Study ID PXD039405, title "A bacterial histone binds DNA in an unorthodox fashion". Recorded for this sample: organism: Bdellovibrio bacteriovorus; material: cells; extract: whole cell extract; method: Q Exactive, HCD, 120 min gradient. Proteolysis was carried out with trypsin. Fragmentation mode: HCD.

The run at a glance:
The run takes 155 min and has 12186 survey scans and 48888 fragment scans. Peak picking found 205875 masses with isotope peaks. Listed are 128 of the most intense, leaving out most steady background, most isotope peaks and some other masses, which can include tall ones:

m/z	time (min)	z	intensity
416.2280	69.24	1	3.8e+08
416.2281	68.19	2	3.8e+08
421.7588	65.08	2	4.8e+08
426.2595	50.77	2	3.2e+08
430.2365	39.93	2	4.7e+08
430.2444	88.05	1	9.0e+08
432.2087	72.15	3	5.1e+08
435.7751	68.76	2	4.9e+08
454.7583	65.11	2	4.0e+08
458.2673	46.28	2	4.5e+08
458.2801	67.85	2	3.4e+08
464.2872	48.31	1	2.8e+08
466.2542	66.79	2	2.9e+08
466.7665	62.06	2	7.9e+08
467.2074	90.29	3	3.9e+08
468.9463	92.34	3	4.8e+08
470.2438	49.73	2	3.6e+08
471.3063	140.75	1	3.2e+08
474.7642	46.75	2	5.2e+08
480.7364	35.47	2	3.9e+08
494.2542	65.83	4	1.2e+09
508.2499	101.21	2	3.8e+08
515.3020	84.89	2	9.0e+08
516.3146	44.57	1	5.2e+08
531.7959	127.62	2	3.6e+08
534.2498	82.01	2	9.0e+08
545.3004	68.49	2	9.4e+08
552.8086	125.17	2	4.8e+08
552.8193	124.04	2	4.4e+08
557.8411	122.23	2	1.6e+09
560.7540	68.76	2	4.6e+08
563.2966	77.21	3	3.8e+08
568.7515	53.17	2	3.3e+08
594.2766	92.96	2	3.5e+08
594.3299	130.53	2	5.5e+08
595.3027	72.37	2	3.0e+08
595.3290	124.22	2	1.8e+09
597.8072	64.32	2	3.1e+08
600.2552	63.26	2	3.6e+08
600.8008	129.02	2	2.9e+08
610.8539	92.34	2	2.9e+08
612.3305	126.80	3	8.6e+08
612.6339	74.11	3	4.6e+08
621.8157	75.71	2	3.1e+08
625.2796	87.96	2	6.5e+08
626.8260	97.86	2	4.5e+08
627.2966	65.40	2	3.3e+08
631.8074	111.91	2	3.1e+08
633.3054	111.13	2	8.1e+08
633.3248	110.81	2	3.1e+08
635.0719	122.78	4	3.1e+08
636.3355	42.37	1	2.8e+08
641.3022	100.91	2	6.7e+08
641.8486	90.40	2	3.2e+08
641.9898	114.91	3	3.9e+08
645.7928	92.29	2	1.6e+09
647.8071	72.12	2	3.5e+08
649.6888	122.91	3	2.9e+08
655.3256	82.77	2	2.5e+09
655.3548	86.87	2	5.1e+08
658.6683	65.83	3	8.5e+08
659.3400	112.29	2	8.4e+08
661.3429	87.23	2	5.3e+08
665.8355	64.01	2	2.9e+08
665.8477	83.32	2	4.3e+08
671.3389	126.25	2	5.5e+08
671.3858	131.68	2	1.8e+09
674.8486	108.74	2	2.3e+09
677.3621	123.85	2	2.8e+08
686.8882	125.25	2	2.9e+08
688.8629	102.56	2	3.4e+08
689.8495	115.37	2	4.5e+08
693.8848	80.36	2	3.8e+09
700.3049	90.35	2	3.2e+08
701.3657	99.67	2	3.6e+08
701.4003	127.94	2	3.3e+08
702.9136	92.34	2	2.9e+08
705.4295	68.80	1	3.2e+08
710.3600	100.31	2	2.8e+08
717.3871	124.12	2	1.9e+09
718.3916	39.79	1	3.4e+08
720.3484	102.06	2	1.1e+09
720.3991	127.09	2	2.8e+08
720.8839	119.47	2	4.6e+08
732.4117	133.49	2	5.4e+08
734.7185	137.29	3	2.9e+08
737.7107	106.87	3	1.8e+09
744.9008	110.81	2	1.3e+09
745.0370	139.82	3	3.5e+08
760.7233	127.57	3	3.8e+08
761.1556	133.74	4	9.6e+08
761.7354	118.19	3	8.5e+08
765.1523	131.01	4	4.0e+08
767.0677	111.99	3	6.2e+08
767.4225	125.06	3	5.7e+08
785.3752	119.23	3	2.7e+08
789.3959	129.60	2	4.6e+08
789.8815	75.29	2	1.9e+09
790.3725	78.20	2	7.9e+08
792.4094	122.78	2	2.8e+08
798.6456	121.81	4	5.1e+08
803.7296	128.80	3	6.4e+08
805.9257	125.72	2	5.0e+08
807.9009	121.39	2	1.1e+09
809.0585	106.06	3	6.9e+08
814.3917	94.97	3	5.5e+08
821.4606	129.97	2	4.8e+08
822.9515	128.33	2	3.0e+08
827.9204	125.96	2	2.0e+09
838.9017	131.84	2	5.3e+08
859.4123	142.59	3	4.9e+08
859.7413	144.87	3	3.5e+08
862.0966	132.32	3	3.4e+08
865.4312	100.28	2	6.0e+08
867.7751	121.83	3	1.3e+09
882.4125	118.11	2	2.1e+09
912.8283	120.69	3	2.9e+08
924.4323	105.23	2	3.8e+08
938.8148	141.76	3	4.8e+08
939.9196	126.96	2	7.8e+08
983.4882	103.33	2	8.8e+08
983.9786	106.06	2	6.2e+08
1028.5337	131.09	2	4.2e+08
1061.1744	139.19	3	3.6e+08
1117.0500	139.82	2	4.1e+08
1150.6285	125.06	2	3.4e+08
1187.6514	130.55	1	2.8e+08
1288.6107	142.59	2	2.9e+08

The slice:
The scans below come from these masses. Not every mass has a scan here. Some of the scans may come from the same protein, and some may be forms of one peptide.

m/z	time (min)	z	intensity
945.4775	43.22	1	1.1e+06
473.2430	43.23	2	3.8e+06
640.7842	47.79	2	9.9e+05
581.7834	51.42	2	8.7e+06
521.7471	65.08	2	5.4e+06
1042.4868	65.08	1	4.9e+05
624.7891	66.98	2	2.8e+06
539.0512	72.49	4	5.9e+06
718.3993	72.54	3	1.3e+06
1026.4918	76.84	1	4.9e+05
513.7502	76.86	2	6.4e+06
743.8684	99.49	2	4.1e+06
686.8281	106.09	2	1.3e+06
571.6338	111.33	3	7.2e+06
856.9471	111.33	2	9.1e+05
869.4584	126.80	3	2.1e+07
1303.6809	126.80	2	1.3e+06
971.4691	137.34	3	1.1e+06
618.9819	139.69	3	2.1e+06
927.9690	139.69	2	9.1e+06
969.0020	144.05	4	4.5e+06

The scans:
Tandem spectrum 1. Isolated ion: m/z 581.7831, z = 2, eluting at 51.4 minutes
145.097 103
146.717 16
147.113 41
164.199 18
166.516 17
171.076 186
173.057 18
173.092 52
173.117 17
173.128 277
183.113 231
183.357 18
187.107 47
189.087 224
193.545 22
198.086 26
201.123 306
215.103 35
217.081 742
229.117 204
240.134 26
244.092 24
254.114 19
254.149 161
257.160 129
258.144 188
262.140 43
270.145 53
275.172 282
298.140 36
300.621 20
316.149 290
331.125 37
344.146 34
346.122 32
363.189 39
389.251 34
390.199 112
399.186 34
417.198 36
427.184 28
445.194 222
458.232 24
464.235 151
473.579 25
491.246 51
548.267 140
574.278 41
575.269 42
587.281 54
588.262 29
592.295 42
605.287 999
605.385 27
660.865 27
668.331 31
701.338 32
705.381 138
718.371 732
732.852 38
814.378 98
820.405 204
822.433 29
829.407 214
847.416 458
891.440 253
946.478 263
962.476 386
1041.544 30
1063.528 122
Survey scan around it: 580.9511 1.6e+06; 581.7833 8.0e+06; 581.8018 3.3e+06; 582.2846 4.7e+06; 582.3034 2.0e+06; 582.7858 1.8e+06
Assigned peaks:
- y1, 147.11
- y2, 275.17
- y3, 390.20
- y4, 491.25
- y5, 548.27
- y6, 605.29
- y7, 718.37
- y8, 847.42
- y9, 946.48
- b2, 217.08
- b3, 316.15
- b4, 445.19
- y2-H2O, 257.16
- y2-NH3, 258.14
- y6-H2O, 587.28
- y6-NH3, 588.26
- y7-NH3, 701.34
- y8-H2O, 829.41
- b3-H2O, 298.14
- b4-H2O, 427.18
- a2, 189.09
- a4, 417.20
- DV-CO internal, 187.11
- DV internal, 215.10
- VE internal, 229.12
- DQ internal, 244.09
- GGTD internal, 331.13
- DVE internal, 344.15
Best hit: TDVELGGTDQK [0.99]
Source protein: Tyrosine--tRNA ligase (tyrS, Q6MNQ2)
Likely co-fragmented peptide: VTAADIQTTDK, 2+, precursor 581.80. Ions: b2 201.12, y2 262.14, y3 363.19, y4 464.24, y5 592.30, y6 705.38, y7 820.41, y8 891.44, y9 962.48, y10 1063.53

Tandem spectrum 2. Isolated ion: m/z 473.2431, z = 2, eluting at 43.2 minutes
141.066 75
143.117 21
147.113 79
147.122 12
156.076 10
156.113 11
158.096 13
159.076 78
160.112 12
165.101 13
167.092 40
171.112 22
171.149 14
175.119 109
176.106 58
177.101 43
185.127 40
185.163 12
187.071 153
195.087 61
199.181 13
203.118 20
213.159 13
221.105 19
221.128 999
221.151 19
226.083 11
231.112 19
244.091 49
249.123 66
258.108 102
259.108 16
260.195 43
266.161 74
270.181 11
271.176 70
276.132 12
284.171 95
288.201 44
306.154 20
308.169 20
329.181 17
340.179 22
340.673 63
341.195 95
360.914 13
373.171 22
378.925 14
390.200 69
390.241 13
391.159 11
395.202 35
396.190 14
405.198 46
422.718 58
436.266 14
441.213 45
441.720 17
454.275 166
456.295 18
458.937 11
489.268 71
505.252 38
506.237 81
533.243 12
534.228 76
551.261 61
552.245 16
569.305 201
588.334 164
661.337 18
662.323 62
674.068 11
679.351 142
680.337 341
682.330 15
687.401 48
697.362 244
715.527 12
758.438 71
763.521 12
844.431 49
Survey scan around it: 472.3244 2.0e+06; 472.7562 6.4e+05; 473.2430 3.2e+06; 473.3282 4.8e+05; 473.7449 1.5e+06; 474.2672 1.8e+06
Assigned peaks:
- y1, 147.11
- y2, 284.17
- y3, 341.20
- y4, 454.28
- y5, 569.31
- y6, 697.36
- y7, 844.43
- y7^2+, 422.72
- b2, 249.12
- y2-H2O, 266.16
- y4-H2O, 436.27
- y6-H2O, 679.35
- y6-NH3, 680.34
- y6-H2O^2+, 340.18
- y6-NH3^2+, 340.67
- b2-H2O, 231.11
- a2, 221.13
- LG-CO internal, 143.12
- GH-CO internal, 167.09
- LG internal, 171.11
- GH internal, 195.09
- QD internal, 244.09
- FQ internal, 276.13
- LGH internal, 308.17
- FQD internal, 391.16
Best hit: TFQDLGHK [0.99]
Source protein: Tyrosine--tRNA ligase (tyrS, Q6MNQ2)
Likely co-fragmented peptide: GEAVVVNEK, 2+, precursor 472.76. Ions: b2 187.07, b3 258.11, y3 390.20, y4 489.27, y5 588.33, y6 687.40, y7 758.44

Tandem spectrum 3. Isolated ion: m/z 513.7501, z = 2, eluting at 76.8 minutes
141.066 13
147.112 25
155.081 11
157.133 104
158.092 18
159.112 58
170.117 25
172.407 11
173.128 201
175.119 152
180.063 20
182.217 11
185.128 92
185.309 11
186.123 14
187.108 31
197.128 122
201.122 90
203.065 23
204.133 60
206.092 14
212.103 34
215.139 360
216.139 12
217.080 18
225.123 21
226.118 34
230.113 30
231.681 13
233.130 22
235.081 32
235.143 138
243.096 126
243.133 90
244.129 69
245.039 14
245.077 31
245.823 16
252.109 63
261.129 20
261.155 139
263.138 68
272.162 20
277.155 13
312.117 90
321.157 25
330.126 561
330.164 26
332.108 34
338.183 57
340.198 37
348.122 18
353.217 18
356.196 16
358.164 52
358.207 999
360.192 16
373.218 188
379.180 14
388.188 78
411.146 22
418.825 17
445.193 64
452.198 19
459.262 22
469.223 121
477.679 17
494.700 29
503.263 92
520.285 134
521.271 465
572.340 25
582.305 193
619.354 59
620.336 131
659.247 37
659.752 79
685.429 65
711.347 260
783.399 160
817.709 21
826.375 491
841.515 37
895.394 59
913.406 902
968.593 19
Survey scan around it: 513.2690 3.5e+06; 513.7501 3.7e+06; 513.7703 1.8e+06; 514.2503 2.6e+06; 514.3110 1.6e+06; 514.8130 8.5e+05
Assigned peaks:
- y1, 175.12
- y2, 338.18
- y3, 469.22
- y4, 582.31
- y5, 711.35
- y6, 826.38
- y7, 913.41
- b2, 201.12
- b4, 445.19
- y1-NH3, 158.09
- y2-NH3, 321.16
- y3-NH3, 452.20
- y7-H2O, 895.39
- a2, 173.13
- SDE internal, 332.11
Best hit: ISDELMYR [0.99]
Source protein: Tyrosine--tRNA ligase (tyrS, Q6MNQ2)
Likely co-fragmented peptide: ELYVYPGGK, 2+, precursor 513.27. Ions: y1 147.11, y2 204.13, b2 243.13, y3 261.16, y4 358.21, y5 521.27, y6 620.34, y7 783.40

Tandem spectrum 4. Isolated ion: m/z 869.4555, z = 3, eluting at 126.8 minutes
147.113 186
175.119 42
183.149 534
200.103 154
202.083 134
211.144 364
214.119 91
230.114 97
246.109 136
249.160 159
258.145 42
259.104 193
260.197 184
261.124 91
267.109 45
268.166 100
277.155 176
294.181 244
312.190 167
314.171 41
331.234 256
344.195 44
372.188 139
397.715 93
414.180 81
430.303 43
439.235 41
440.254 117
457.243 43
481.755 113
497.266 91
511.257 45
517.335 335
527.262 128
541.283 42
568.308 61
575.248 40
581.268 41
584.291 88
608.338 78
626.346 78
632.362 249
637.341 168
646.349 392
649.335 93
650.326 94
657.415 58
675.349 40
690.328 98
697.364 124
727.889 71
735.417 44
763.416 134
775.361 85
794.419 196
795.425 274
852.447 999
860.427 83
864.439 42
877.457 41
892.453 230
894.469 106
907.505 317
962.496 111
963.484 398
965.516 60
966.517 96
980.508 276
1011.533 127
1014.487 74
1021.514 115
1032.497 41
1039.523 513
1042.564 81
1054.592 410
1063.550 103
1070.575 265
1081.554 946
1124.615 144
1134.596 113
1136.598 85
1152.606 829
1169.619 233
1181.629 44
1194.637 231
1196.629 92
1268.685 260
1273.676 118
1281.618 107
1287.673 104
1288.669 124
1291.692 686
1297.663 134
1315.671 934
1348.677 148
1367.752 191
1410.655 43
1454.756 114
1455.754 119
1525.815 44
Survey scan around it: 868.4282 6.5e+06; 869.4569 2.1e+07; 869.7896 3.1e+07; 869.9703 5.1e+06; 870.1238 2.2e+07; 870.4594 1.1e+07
Assigned peaks:
- y1, 147.11
- y2, 260.20
- y3, 331.23
- y4, 430.30
- y5, 517.34
- y6, 632.36
- y7, 795.43
- y8, 852.45
- y9, 980.51
- y10, 1081.55
- y10^2+, 541.28
- y11, 1194.64
- y12, 1291.69
- y12^2+, 646.35
- y13, 1454.76
- b3, 246.11
- b7, 626.35
- b8, 763.42
- b9, 892.45
- b10, 1039.52
- b11, 1152.61
- b12, 1315.67
- b14, 1525.82
- y9-H2O, 962.50
- y9-NH3, 963.48
- y9-H2O^2+, 481.76
- y10-H2O, 1063.55
- y12-H2O, 1273.68
- y12-H2O^2+, 637.34
- b7-H2O, 608.34
- b10-H2O, 1021.51
- b10-H2O^2+, 511.26
- b11-H2O, 1134.60
- b12-H2O, 1297.66
- b12-H2O^2+, 649.34
- a8, 735.42
- a10, 1011.53
- a11, 1124.62
- a12, 1287.67
- PI-CO internal, 183.15
- PI internal, 211.14
- TQ internal, 230.11
- IY-CO internal, 249.16
- SVA internal, 258.15
- YP internal, 261.12
- HE internal, 267.11
- PIG internal, 268.17
- IY internal, 277.16
- TPI-H2O internal, 294.18
- TPI internal, 312.19
- HEF internal, 414.18
- PLTQ internal, 440.25
- IHEF internal, 527.26
- a12 13C, 1288.67
- y13 13C, 1455.75
Best hit: SGTPIGIHEFIYPLTQGYDSVALK [0.85]; alternatively SGTPIGIHEFLYPLTQGYDSVALK [0.10]
Source protein: Tyrosine--tRNA ligase (tyrS, Q6MNQ2)

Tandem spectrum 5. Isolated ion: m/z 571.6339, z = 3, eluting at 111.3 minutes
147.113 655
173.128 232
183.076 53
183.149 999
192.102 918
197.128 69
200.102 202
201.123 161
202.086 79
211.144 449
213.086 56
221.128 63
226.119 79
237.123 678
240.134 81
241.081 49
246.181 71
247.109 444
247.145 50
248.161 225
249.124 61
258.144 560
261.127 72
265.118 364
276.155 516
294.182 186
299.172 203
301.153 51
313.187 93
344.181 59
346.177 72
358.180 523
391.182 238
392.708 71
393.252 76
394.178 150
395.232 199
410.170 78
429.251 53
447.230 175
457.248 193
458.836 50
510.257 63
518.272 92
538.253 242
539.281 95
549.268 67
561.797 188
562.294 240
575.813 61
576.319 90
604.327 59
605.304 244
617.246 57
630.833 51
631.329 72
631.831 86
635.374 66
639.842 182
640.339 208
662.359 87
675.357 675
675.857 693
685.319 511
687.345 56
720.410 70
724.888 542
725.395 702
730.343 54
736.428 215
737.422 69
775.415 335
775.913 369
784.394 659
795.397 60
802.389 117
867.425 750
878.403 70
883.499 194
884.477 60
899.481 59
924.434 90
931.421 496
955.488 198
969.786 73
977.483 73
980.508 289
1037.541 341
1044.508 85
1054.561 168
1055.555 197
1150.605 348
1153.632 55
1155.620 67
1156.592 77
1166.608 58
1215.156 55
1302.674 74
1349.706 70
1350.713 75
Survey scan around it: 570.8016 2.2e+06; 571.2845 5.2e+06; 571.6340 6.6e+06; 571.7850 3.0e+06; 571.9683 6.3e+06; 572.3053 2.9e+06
Assigned peaks:
- y1, 147.11
- y2, 248.16
- y3, 395.23
- y4, 510.26
- y6, 795.40
- y7, 924.43
- y8, 1037.54
- y9, 1150.61
- y9^2+, 575.81
- y10^2+, 639.84
- y11, 1349.71
- y11^2+, 675.36
- y12^2+, 724.89
- y13^2+, 775.42
- b2, 265.12
- y10-H2O^2+, 630.83
- y10-NH3^2+, 631.33
- b2-H2O, 247.11
- b3-H2O, 346.18
- a2, 237.12
- VAQ internal, 299.17
- AQL internal, 313.19
- y10-NH3^2+ 13C, 631.83
- y10^2+ 13C, 640.34
- y11^2+ 13C, 675.86
- y12^2+ 13C, 725.40
- y13^2+ 13C, 775.91
- y11 13C, 1350.71
Best hit: YTVAQLLEREDFTK [0.99]
Source protein: Tyrosine--tRNA ligase (tyrS, Q6MNQ2)

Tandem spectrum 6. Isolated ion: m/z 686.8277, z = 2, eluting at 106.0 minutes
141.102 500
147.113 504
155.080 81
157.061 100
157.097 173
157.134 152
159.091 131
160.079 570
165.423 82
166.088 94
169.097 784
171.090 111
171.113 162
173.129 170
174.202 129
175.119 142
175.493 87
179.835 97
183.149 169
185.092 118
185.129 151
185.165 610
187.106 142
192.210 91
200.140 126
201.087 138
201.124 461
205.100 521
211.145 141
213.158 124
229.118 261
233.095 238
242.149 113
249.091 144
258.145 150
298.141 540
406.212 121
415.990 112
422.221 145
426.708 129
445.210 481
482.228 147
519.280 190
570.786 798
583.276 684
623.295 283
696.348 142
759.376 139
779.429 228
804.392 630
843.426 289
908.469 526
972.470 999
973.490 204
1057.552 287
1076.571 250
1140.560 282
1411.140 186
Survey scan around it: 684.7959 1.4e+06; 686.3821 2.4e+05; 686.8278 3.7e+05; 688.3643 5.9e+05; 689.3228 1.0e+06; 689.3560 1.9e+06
Assigned peaks:
- y1, 147.11
- y4, 482.23
- y5, 583.28
- y7, 843.43
- y7^2+, 422.22
- y8, 972.47
- y10, 1140.56
- y10^2+, 570.79
- b2, 233.10
- y5-CH4SO, 519.28
- y7-CH4SO, 779.43
- y8-CH4SO, 908.47
- a2, 205.10
- PAE internal, 298.14
- PAEF internal, 445.21
Best hit: MTPAEFITM(ox)TSK [0.99]
Source protein: Tyrosine--tRNA ligase (tyrS, Q6MNQ2)

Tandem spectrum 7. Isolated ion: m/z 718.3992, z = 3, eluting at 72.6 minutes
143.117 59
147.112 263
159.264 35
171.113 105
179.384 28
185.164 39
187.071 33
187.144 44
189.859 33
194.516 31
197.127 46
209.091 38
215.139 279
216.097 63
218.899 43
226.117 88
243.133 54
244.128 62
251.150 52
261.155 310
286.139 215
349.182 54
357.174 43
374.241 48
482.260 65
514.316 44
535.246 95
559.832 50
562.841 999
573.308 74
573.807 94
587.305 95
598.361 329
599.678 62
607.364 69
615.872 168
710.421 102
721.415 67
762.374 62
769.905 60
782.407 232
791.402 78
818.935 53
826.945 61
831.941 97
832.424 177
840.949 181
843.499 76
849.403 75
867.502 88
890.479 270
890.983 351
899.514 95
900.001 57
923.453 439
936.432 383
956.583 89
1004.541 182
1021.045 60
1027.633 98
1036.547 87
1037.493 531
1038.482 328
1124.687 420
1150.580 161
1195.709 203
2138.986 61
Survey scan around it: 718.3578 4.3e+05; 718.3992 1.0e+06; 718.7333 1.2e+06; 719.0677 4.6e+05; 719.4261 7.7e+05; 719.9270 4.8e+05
Assigned peaks:
- y1, 147.11
- y2, 261.16
- y3, 374.24
- y8, 867.50
- y11^2+, 615.87
- b2, 171.11
- b4, 357.17
- b9, 923.45
- b10, 1036.55
- b11^2+, 587.31
- b15^2+, 791.40
- b16^2+, 840.95
- b17^2+, 890.48
- y2-NH3, 244.13
- y11-NH3^2+, 607.36
- b15-H2O^2+, 782.41
- b16-H2O^2+, 831.94
- b16-NH3^2+, 832.42
- a2, 143.12
- b17^2+ 13C, 890.98
Best hit: LGADPTRPDIHLGHTVVINK [0.75]; alternatively LGADPTRPDIHIGHTVVINK [0.10]; alternatively LGADPTRPDIHIGHTVVLNK [0.10]
Source protein: Tyrosine--tRNA ligase (tyrS, Q6MNQ2)

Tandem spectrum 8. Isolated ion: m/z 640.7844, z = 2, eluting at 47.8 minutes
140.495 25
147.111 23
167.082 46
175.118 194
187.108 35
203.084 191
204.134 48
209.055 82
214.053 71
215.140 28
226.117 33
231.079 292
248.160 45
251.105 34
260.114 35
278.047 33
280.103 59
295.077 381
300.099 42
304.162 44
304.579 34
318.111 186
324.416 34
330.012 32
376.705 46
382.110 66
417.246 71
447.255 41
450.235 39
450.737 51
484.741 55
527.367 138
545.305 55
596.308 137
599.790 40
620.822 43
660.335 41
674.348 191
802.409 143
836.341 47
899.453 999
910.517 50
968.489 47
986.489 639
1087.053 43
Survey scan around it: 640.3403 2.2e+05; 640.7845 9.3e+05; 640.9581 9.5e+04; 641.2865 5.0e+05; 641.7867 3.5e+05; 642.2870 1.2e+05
Assigned peaks:
- y1, 175.12
- y2, 304.16
- y3, 417.25
- y4, 545.31
- y5, 674.35
- y6, 802.41
- y7, 899.45
- y7^2+, 450.24
- y8, 986.49
- b2, 295.08
- b3, 382.11
- y8-H2O, 968.49
- y8-H2O^2+, 484.74
- b2-CH4SO, 231.08
- b3-CH4SO, 318.11
- PQ internal, 226.12
- PQEQL internal, 596.31
Best hit: M(ox)M(ox)SPQEQLER [0.99]
Source protein: Tyrosine--tRNA ligase (tyrS, Q6MNQ2)

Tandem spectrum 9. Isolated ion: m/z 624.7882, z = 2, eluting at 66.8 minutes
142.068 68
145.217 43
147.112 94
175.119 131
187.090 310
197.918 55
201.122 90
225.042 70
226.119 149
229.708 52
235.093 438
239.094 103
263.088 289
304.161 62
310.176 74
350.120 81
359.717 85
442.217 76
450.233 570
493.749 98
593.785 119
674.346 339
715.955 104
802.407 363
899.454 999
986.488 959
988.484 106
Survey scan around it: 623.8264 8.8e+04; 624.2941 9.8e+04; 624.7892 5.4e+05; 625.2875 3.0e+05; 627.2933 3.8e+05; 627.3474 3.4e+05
Relative to scan 8, this peptide measures about 31.99 Da lighter. Recurring here: scan 8's y1, y2, y5, y6, y7, y7^2+ and y8. Shifted by that mass: scan 8's b2 to 263.09, b3 to 350.12.
Assigned peaks:
- y1, 175.12
- y2, 304.16
- y5, 674.35
- y6, 802.41
- y7, 899.45
- y7^2+, 450.23
- y8, 986.49
- y8^2+, 493.75
- b2, 263.09
- b3, 350.12
- a2, 235.09
- PQ internal, 226.12
Best hit: MMSPQEQLER [0.99]
Source protein: Tyrosine--tRNA ligase (tyrS, Q6MNQ2)

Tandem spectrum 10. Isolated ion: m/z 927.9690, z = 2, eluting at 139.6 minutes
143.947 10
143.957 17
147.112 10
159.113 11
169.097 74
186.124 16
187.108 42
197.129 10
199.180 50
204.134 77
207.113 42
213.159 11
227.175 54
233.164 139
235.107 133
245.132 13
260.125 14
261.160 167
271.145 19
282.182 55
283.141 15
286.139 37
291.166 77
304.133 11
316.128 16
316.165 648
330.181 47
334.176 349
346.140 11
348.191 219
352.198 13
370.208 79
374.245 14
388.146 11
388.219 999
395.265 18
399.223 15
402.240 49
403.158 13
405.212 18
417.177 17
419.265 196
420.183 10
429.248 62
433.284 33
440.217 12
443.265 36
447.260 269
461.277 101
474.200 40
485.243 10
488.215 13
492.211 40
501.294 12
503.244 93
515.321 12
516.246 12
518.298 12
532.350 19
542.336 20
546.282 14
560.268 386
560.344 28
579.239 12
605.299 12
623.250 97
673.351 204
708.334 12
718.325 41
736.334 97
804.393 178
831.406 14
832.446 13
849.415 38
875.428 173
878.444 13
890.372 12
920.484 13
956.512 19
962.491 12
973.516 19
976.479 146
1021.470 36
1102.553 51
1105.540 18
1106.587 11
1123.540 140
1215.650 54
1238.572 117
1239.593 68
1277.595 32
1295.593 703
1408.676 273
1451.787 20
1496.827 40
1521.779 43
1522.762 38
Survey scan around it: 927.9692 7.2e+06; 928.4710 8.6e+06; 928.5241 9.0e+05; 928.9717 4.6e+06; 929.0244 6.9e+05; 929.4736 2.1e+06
Assigned peaks:
- y1, 147.11
- y2, 204.13
- y3, 291.17
- y4, 388.22
- y5, 503.24
- y6, 560.27
- y7, 673.35
- y8, 804.39
- y9, 875.43
- y10, 976.48
- y11, 1123.54
- y12, 1238.57
- y13, 1295.59
- y14, 1408.68
- b2, 187.11
- b3, 334.18
- b4, 447.26
- b5, 560.34
- y2-H2O, 186.12
- y4-H2O, 370.21
- y11-H2O, 1105.54
- b2-H2O, 169.10
- b3-H2O, 316.17
- b4-H2O, 429.25
- b5-H2O, 542.34
- b9-H2O, 962.49
- a2, 159.11
- a4, 419.27
- a5, 532.35
- LI-CO internal, 199.18
- SF-CO internal, 207.11
- LI internal, 227.18
- FL-CO internal, 233.16
- SF internal, 235.11
- MI internal, 245.13
- FL internal, 261.16
- IGD internal, 286.14
- TAM internal, 304.13
- SFL-H2O internal, 330.18
- SFL internal, 348.19
- FLI internal, 374.25
- LIGD internal, 399.22
- MIGD internal, 417.18
- SFLI internal, 461.28
Best hit: VSFLIGDFTAMIGDPSGK [0.99]
Source protein: Tyrosine--tRNA ligase (tyrS, Q6MNQ2)

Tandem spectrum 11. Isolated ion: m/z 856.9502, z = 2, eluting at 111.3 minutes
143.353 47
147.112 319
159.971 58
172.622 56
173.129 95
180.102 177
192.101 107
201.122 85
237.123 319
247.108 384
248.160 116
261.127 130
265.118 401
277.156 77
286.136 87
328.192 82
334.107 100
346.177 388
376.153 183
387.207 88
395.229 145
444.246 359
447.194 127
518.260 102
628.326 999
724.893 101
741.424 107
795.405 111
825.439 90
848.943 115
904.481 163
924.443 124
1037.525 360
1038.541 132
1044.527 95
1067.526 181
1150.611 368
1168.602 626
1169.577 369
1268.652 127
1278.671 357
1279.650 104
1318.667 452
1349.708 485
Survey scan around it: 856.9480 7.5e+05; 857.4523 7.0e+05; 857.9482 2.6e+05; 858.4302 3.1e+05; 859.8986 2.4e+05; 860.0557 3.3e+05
The same neutral mass as scan 5, at another charge and at about the same time. The peaks in common include scan 5's y2, y3, y6, y7, y8, y9, y11 and y12^2+.
Assigned peaks:
- y1, 147.11
- y2, 248.16
- y3, 395.23
- y6, 795.41
- y7, 924.44
- y8, 1037.53
- y9, 1150.61
- y10, 1278.67
- y11, 1349.71
- y12^2+, 724.89
- b2, 265.12
- b11, 1318.67
- b2-H2O, 247.11
- b3-H2O, 346.18
- a2, 237.12
- TV-CO internal, 173.13
- TV internal, 201.12
Best hit: YTVAQLLEREDFTK [0.99]
Source protein: Tyrosine--tRNA ligase (tyrS, Q6MNQ2)
Likely co-fragmented peptide: LM(ox)DAVTYYLPSPAEK, 2+, precursor 857.42. Ions: b2 261.13, b3 376.15, y4 444.25, b4 447.19, y6 628.33, y8 904.48

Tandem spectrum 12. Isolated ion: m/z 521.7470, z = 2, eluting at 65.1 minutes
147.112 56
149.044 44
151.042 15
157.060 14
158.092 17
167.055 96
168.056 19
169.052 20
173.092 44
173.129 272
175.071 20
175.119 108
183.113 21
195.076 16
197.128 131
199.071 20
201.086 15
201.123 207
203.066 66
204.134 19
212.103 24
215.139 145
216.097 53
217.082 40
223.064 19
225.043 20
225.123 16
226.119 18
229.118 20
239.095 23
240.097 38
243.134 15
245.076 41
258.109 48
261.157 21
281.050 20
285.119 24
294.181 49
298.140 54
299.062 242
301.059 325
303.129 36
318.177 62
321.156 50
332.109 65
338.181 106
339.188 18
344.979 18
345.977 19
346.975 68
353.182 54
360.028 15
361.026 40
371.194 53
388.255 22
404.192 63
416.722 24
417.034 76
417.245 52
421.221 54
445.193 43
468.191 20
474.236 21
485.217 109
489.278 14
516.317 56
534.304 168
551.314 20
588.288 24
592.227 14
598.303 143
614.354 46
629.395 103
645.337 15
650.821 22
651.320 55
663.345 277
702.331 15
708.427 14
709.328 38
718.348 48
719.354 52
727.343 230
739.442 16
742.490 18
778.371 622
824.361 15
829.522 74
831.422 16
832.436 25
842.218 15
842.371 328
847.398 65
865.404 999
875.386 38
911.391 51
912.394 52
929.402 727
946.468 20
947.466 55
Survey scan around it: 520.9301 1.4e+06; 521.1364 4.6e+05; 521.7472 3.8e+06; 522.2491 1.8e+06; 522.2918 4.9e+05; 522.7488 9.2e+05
Relative to scan 3, this peptide measures about 15.99 Da heavier. Shared peaks include that scan's b2, b4, y1 and y2. Moved by the same mass: scan 3's y3 to 485.22, y4 to 598.30, y5 to 727.34, y6 to 842.37, y7 to 929.40.
Assigned peaks:
- y1, 175.12
- y2, 338.18
- y3, 485.22
- y4, 598.30
- y5, 727.34
- y6, 842.37
- y7, 929.40
- b2, 201.12
- b4, 445.19
- y1-NH3, 158.09
- y2-NH3, 321.16
- y3-CH4SO, 421.22
- y3-NH3, 468.19
- y4-CH4SO, 534.30
- y5-CH4SO, 663.35
- y5-H2O, 709.33
- y6-CH4SO, 778.37
- y6-H2O, 824.36
- y7-CH4SO, 865.40
- y7-H2O, 911.39
- b2-H2O, 183.11
- b3-H2O, 298.14
- a2, 173.13
- SDE internal, 332.11
- y7-H2O 13C, 912.39
Best hit: ISDELM(ox)YR [0.99]
Source protein: Tyrosine--tRNA ligase (tyrS, Q6MNQ2)

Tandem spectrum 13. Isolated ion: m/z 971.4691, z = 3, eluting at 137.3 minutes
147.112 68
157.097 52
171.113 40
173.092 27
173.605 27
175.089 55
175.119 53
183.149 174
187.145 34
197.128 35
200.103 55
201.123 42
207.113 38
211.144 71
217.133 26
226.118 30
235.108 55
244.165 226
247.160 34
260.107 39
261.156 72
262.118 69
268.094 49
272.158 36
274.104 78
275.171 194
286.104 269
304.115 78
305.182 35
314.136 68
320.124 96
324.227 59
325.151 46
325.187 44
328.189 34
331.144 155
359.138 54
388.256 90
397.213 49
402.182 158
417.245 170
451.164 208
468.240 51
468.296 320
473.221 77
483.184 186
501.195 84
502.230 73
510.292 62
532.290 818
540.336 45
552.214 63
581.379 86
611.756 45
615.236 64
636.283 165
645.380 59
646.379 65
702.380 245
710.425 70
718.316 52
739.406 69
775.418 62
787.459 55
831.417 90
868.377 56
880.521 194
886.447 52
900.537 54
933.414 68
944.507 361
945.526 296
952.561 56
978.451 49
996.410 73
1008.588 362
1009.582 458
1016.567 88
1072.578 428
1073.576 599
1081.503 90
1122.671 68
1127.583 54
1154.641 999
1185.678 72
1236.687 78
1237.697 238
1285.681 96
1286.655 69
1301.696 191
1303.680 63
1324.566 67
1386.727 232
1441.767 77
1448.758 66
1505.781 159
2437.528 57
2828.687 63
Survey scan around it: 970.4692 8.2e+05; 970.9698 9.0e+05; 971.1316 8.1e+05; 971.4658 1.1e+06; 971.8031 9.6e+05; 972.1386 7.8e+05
Assigned peaks:
- y1, 147.11
- y2, 261.16
- y4, 417.25
- y7, 702.38
- y8, 831.42
- y9, 944.51
- y11, 1154.64
- y12, 1285.68
- y13, 1386.73
- b3, 331.14
- b4, 402.18
- b5, 473.22
- b6, 636.28
- a2, 175.09
- PIL internal, 324.23
- PILEG internal, 510.29
Best hit: AMQAAYGMEAQC(cam)VLTMPILEGIDGVNK isolated at M+2 [0.98]
Source protein: Tyrosine--tRNA ligase (tyrS, Q6MNQ2)

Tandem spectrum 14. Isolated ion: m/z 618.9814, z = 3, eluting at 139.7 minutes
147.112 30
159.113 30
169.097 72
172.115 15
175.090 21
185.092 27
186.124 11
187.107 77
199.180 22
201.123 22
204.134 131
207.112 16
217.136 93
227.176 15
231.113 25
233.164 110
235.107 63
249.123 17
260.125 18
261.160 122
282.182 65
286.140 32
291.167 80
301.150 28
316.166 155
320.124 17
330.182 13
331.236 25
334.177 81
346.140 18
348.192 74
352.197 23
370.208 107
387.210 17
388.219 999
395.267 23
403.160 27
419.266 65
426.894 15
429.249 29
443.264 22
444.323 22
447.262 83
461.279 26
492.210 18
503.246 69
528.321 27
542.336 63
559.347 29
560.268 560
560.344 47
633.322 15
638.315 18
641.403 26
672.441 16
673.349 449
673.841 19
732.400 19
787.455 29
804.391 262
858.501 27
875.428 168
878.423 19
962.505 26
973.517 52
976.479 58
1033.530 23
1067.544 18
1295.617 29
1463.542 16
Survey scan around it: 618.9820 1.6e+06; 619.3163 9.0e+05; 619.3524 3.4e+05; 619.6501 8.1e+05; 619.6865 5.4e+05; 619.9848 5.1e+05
Same neutral mass as scan 10, at another charge and at about the same time. The peaks in common include that scan's y3, y4, y5, y6, y7, y8, y9 and y10.
Assigned peaks:
- y1, 147.11
- y2, 204.13
- y3, 291.17
- y4, 388.22
- y5, 503.25
- y6, 560.27
- y7, 673.35
- y8, 804.39
- y9, 875.43
- y10, 976.48
- b2, 187.11
- b3, 334.18
- b4, 447.26
- b5, 560.34
- b7, 732.40
- y2-H2O, 186.12
- y4-H2O, 370.21
- b2-H2O, 169.10
- b3-H2O, 316.17
- b4-H2O, 429.25
- b5-H2O, 542.34
- b9-H2O, 962.51
- b10-H2O, 1033.53
- a2, 159.11
- a4, 419.27
- PS internal, 185.09
- LI-CO internal, 199.18
- SF-CO internal, 207.11
- LI internal, 227.18
- FT-H2O internal, 231.11
- FL-CO internal, 233.16
- SF internal, 235.11
- FT internal, 249.12
- FL internal, 261.16
- IGD internal, 286.14
- GDF internal, 320.12
- SFL-H2O internal, 330.18
- SFL internal, 348.19
- SFLI internal, 461.28
Best hit: VSFLIGDFTAMIGDPSGK [0.99]
Source protein: Tyrosine--tRNA ligase (tyrS, Q6MNQ2)

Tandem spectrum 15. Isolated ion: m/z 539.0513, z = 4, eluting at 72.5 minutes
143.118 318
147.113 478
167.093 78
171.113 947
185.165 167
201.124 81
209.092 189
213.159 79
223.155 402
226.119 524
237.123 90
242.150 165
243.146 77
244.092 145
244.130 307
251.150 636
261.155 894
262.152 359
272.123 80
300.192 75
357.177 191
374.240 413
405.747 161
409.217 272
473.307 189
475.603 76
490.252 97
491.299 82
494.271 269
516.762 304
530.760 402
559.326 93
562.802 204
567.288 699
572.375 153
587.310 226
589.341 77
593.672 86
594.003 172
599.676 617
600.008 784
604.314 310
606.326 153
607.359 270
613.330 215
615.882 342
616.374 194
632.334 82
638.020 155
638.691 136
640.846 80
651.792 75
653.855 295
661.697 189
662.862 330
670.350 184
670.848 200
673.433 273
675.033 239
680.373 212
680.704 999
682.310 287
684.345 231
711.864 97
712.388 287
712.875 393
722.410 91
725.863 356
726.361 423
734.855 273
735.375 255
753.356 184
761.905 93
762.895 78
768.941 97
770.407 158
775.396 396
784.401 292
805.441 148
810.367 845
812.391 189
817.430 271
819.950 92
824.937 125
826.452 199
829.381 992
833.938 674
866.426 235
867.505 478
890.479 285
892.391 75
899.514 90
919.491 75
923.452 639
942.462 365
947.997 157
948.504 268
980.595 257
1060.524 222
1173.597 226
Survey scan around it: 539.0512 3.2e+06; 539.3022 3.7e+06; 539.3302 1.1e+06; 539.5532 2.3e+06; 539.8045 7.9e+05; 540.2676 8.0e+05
Assigned peaks:
- y1, 147.11
- y2, 261.16
- y3, 374.24
- y4, 473.31
- y5, 572.38
- y7^2+, 405.75
- y8, 867.51
- y9, 980.60
- y10^2+, 559.33
- y16^3+, 599.68
- y17^3+, 638.02
- y18^3+, 661.70
- y19^3+, 680.70
- b2, 171.11
- b3, 242.15
- b4, 357.18
- b9, 923.45
- b11, 1173.60
- b11^2+, 587.31
- b17^2+, 890.48
- y2-H2O, 243.15
- y2-NH3, 244.13
- y11-NH3^2+, 607.36
- a2, 143.12
- GAD internal, 244.09
- TVV internal, 300.19
- LGHT internal, 409.22
- PTRPD internal, 567.29
- PTRPDI internal, 680.37
- y16^3+ 13C, 600.01
Best hit: LGADPTRPDIHLGHTVVINK [0.75]; alternatively LGADPTRPDIHIGHTVVINK [0.10]; alternatively LGADPTRPDIHIGHTVVLNK [0.10]
Source protein: Tyrosine--tRNA ligase (tyrS, Q6MNQ2)

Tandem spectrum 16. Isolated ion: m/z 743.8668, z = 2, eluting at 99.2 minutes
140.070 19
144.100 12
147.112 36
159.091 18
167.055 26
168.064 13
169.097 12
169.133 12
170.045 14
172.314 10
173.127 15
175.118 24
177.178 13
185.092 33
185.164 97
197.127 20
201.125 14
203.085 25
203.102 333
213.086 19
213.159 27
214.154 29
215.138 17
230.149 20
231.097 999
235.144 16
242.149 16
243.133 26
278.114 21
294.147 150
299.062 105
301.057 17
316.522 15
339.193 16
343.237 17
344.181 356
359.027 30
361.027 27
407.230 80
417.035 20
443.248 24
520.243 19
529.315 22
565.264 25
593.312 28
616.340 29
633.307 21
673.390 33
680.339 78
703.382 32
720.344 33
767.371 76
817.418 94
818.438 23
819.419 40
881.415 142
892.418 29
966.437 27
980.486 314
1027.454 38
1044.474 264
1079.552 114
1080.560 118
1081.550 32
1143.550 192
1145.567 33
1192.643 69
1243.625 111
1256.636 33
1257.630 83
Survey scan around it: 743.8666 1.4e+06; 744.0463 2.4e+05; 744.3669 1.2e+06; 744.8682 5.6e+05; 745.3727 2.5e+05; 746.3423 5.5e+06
Assigned peaks:
- y1, 147.11
- y2, 294.15
- y3, 407.23
- y4, 593.31
- y5, 680.34
- y6, 767.37
- y7, 881.42
- y8, 1044.47
- y9, 1143.55
- y10, 1256.64
- b2, 231.10
- b3, 344.18
- b4, 443.25
- y2-CH4SO, 230.15
- y4-CH4SO, 529.32
- y5-CH4SO, 616.34
- y7-CH4SO, 817.42
- y8-CH4SO, 980.49
- y8-NH3, 1027.45
- y9-CH4SO, 1079.55
- b2-H2O, 213.09
- a2, 203.10
- IV-CO internal, 185.16
- IV internal, 213.16
- EI-CO internal, 215.14
- EI internal, 243.13
- YN internal, 278.11
- W immonium, 159.09
- y9-CH4SO 13C, 1080.56
Best hit: TEIVYNSSWIM(ox)K [0.99]
Source protein: Tyrosine--tRNA ligase (tyrS, Q6MNQ2)

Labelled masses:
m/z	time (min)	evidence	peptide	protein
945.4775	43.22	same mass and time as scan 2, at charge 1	TFQDLGHK	tyrS
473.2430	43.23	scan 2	TFQDLGHK	tyrS
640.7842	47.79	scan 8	M(ox)M(ox)SPQEQLER	tyrS
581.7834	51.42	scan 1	TDVELGGTDQK	tyrS
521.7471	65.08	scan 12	ISDELM(ox)YR	tyrS
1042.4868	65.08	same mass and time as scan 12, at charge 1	ISDELM(ox)YR	tyrS
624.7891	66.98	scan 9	MMSPQEQLER	tyrS
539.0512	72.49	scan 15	LGADPTRPDIHLGHTVVINK (I or L uncertain)	tyrS
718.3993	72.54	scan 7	LGADPTRPDIHLGHTVVINK (I or L uncertain)	tyrS
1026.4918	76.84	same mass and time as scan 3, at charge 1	ISDELMYR	tyrS
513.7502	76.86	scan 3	ISDELMYR	tyrS
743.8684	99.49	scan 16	TEIVYNSSWIM(ox)K	tyrS
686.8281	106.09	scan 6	MTPAEFITM(ox)TSK	tyrS
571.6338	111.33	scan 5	YTVAQLLEREDFTK	tyrS
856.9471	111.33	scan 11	YTVAQLLEREDFTK	tyrS
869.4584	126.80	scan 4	SGTPIGIHEFIYPLTQGYDSVALK	tyrS
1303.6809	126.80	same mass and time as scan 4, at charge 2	SGTPIGIHEFIYPLTQGYDSVALK	tyrS
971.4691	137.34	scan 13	AMQAAYGMEAQC(cam)VLTMPILEGIDGVNK isolated at M+2	tyrS
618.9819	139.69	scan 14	VSFLIGDFTAMIGDPSGK	tyrS
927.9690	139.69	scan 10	VSFLIGDFTAMIGDPSGK	tyrS
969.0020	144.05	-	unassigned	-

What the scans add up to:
- Scans 1, 2, 3, 4, 5, 6, 7, 8, 9, 10, 11, 12, 13, 14, 15 and 16: 11 peptides of Tyrosine--tRNA ligase (tyrS, Q6MNQ2). These scans cover residues 1-10, 42-61, 64-89, 121-158, 162-196, 204-230 and 255-262 of its 405 residues.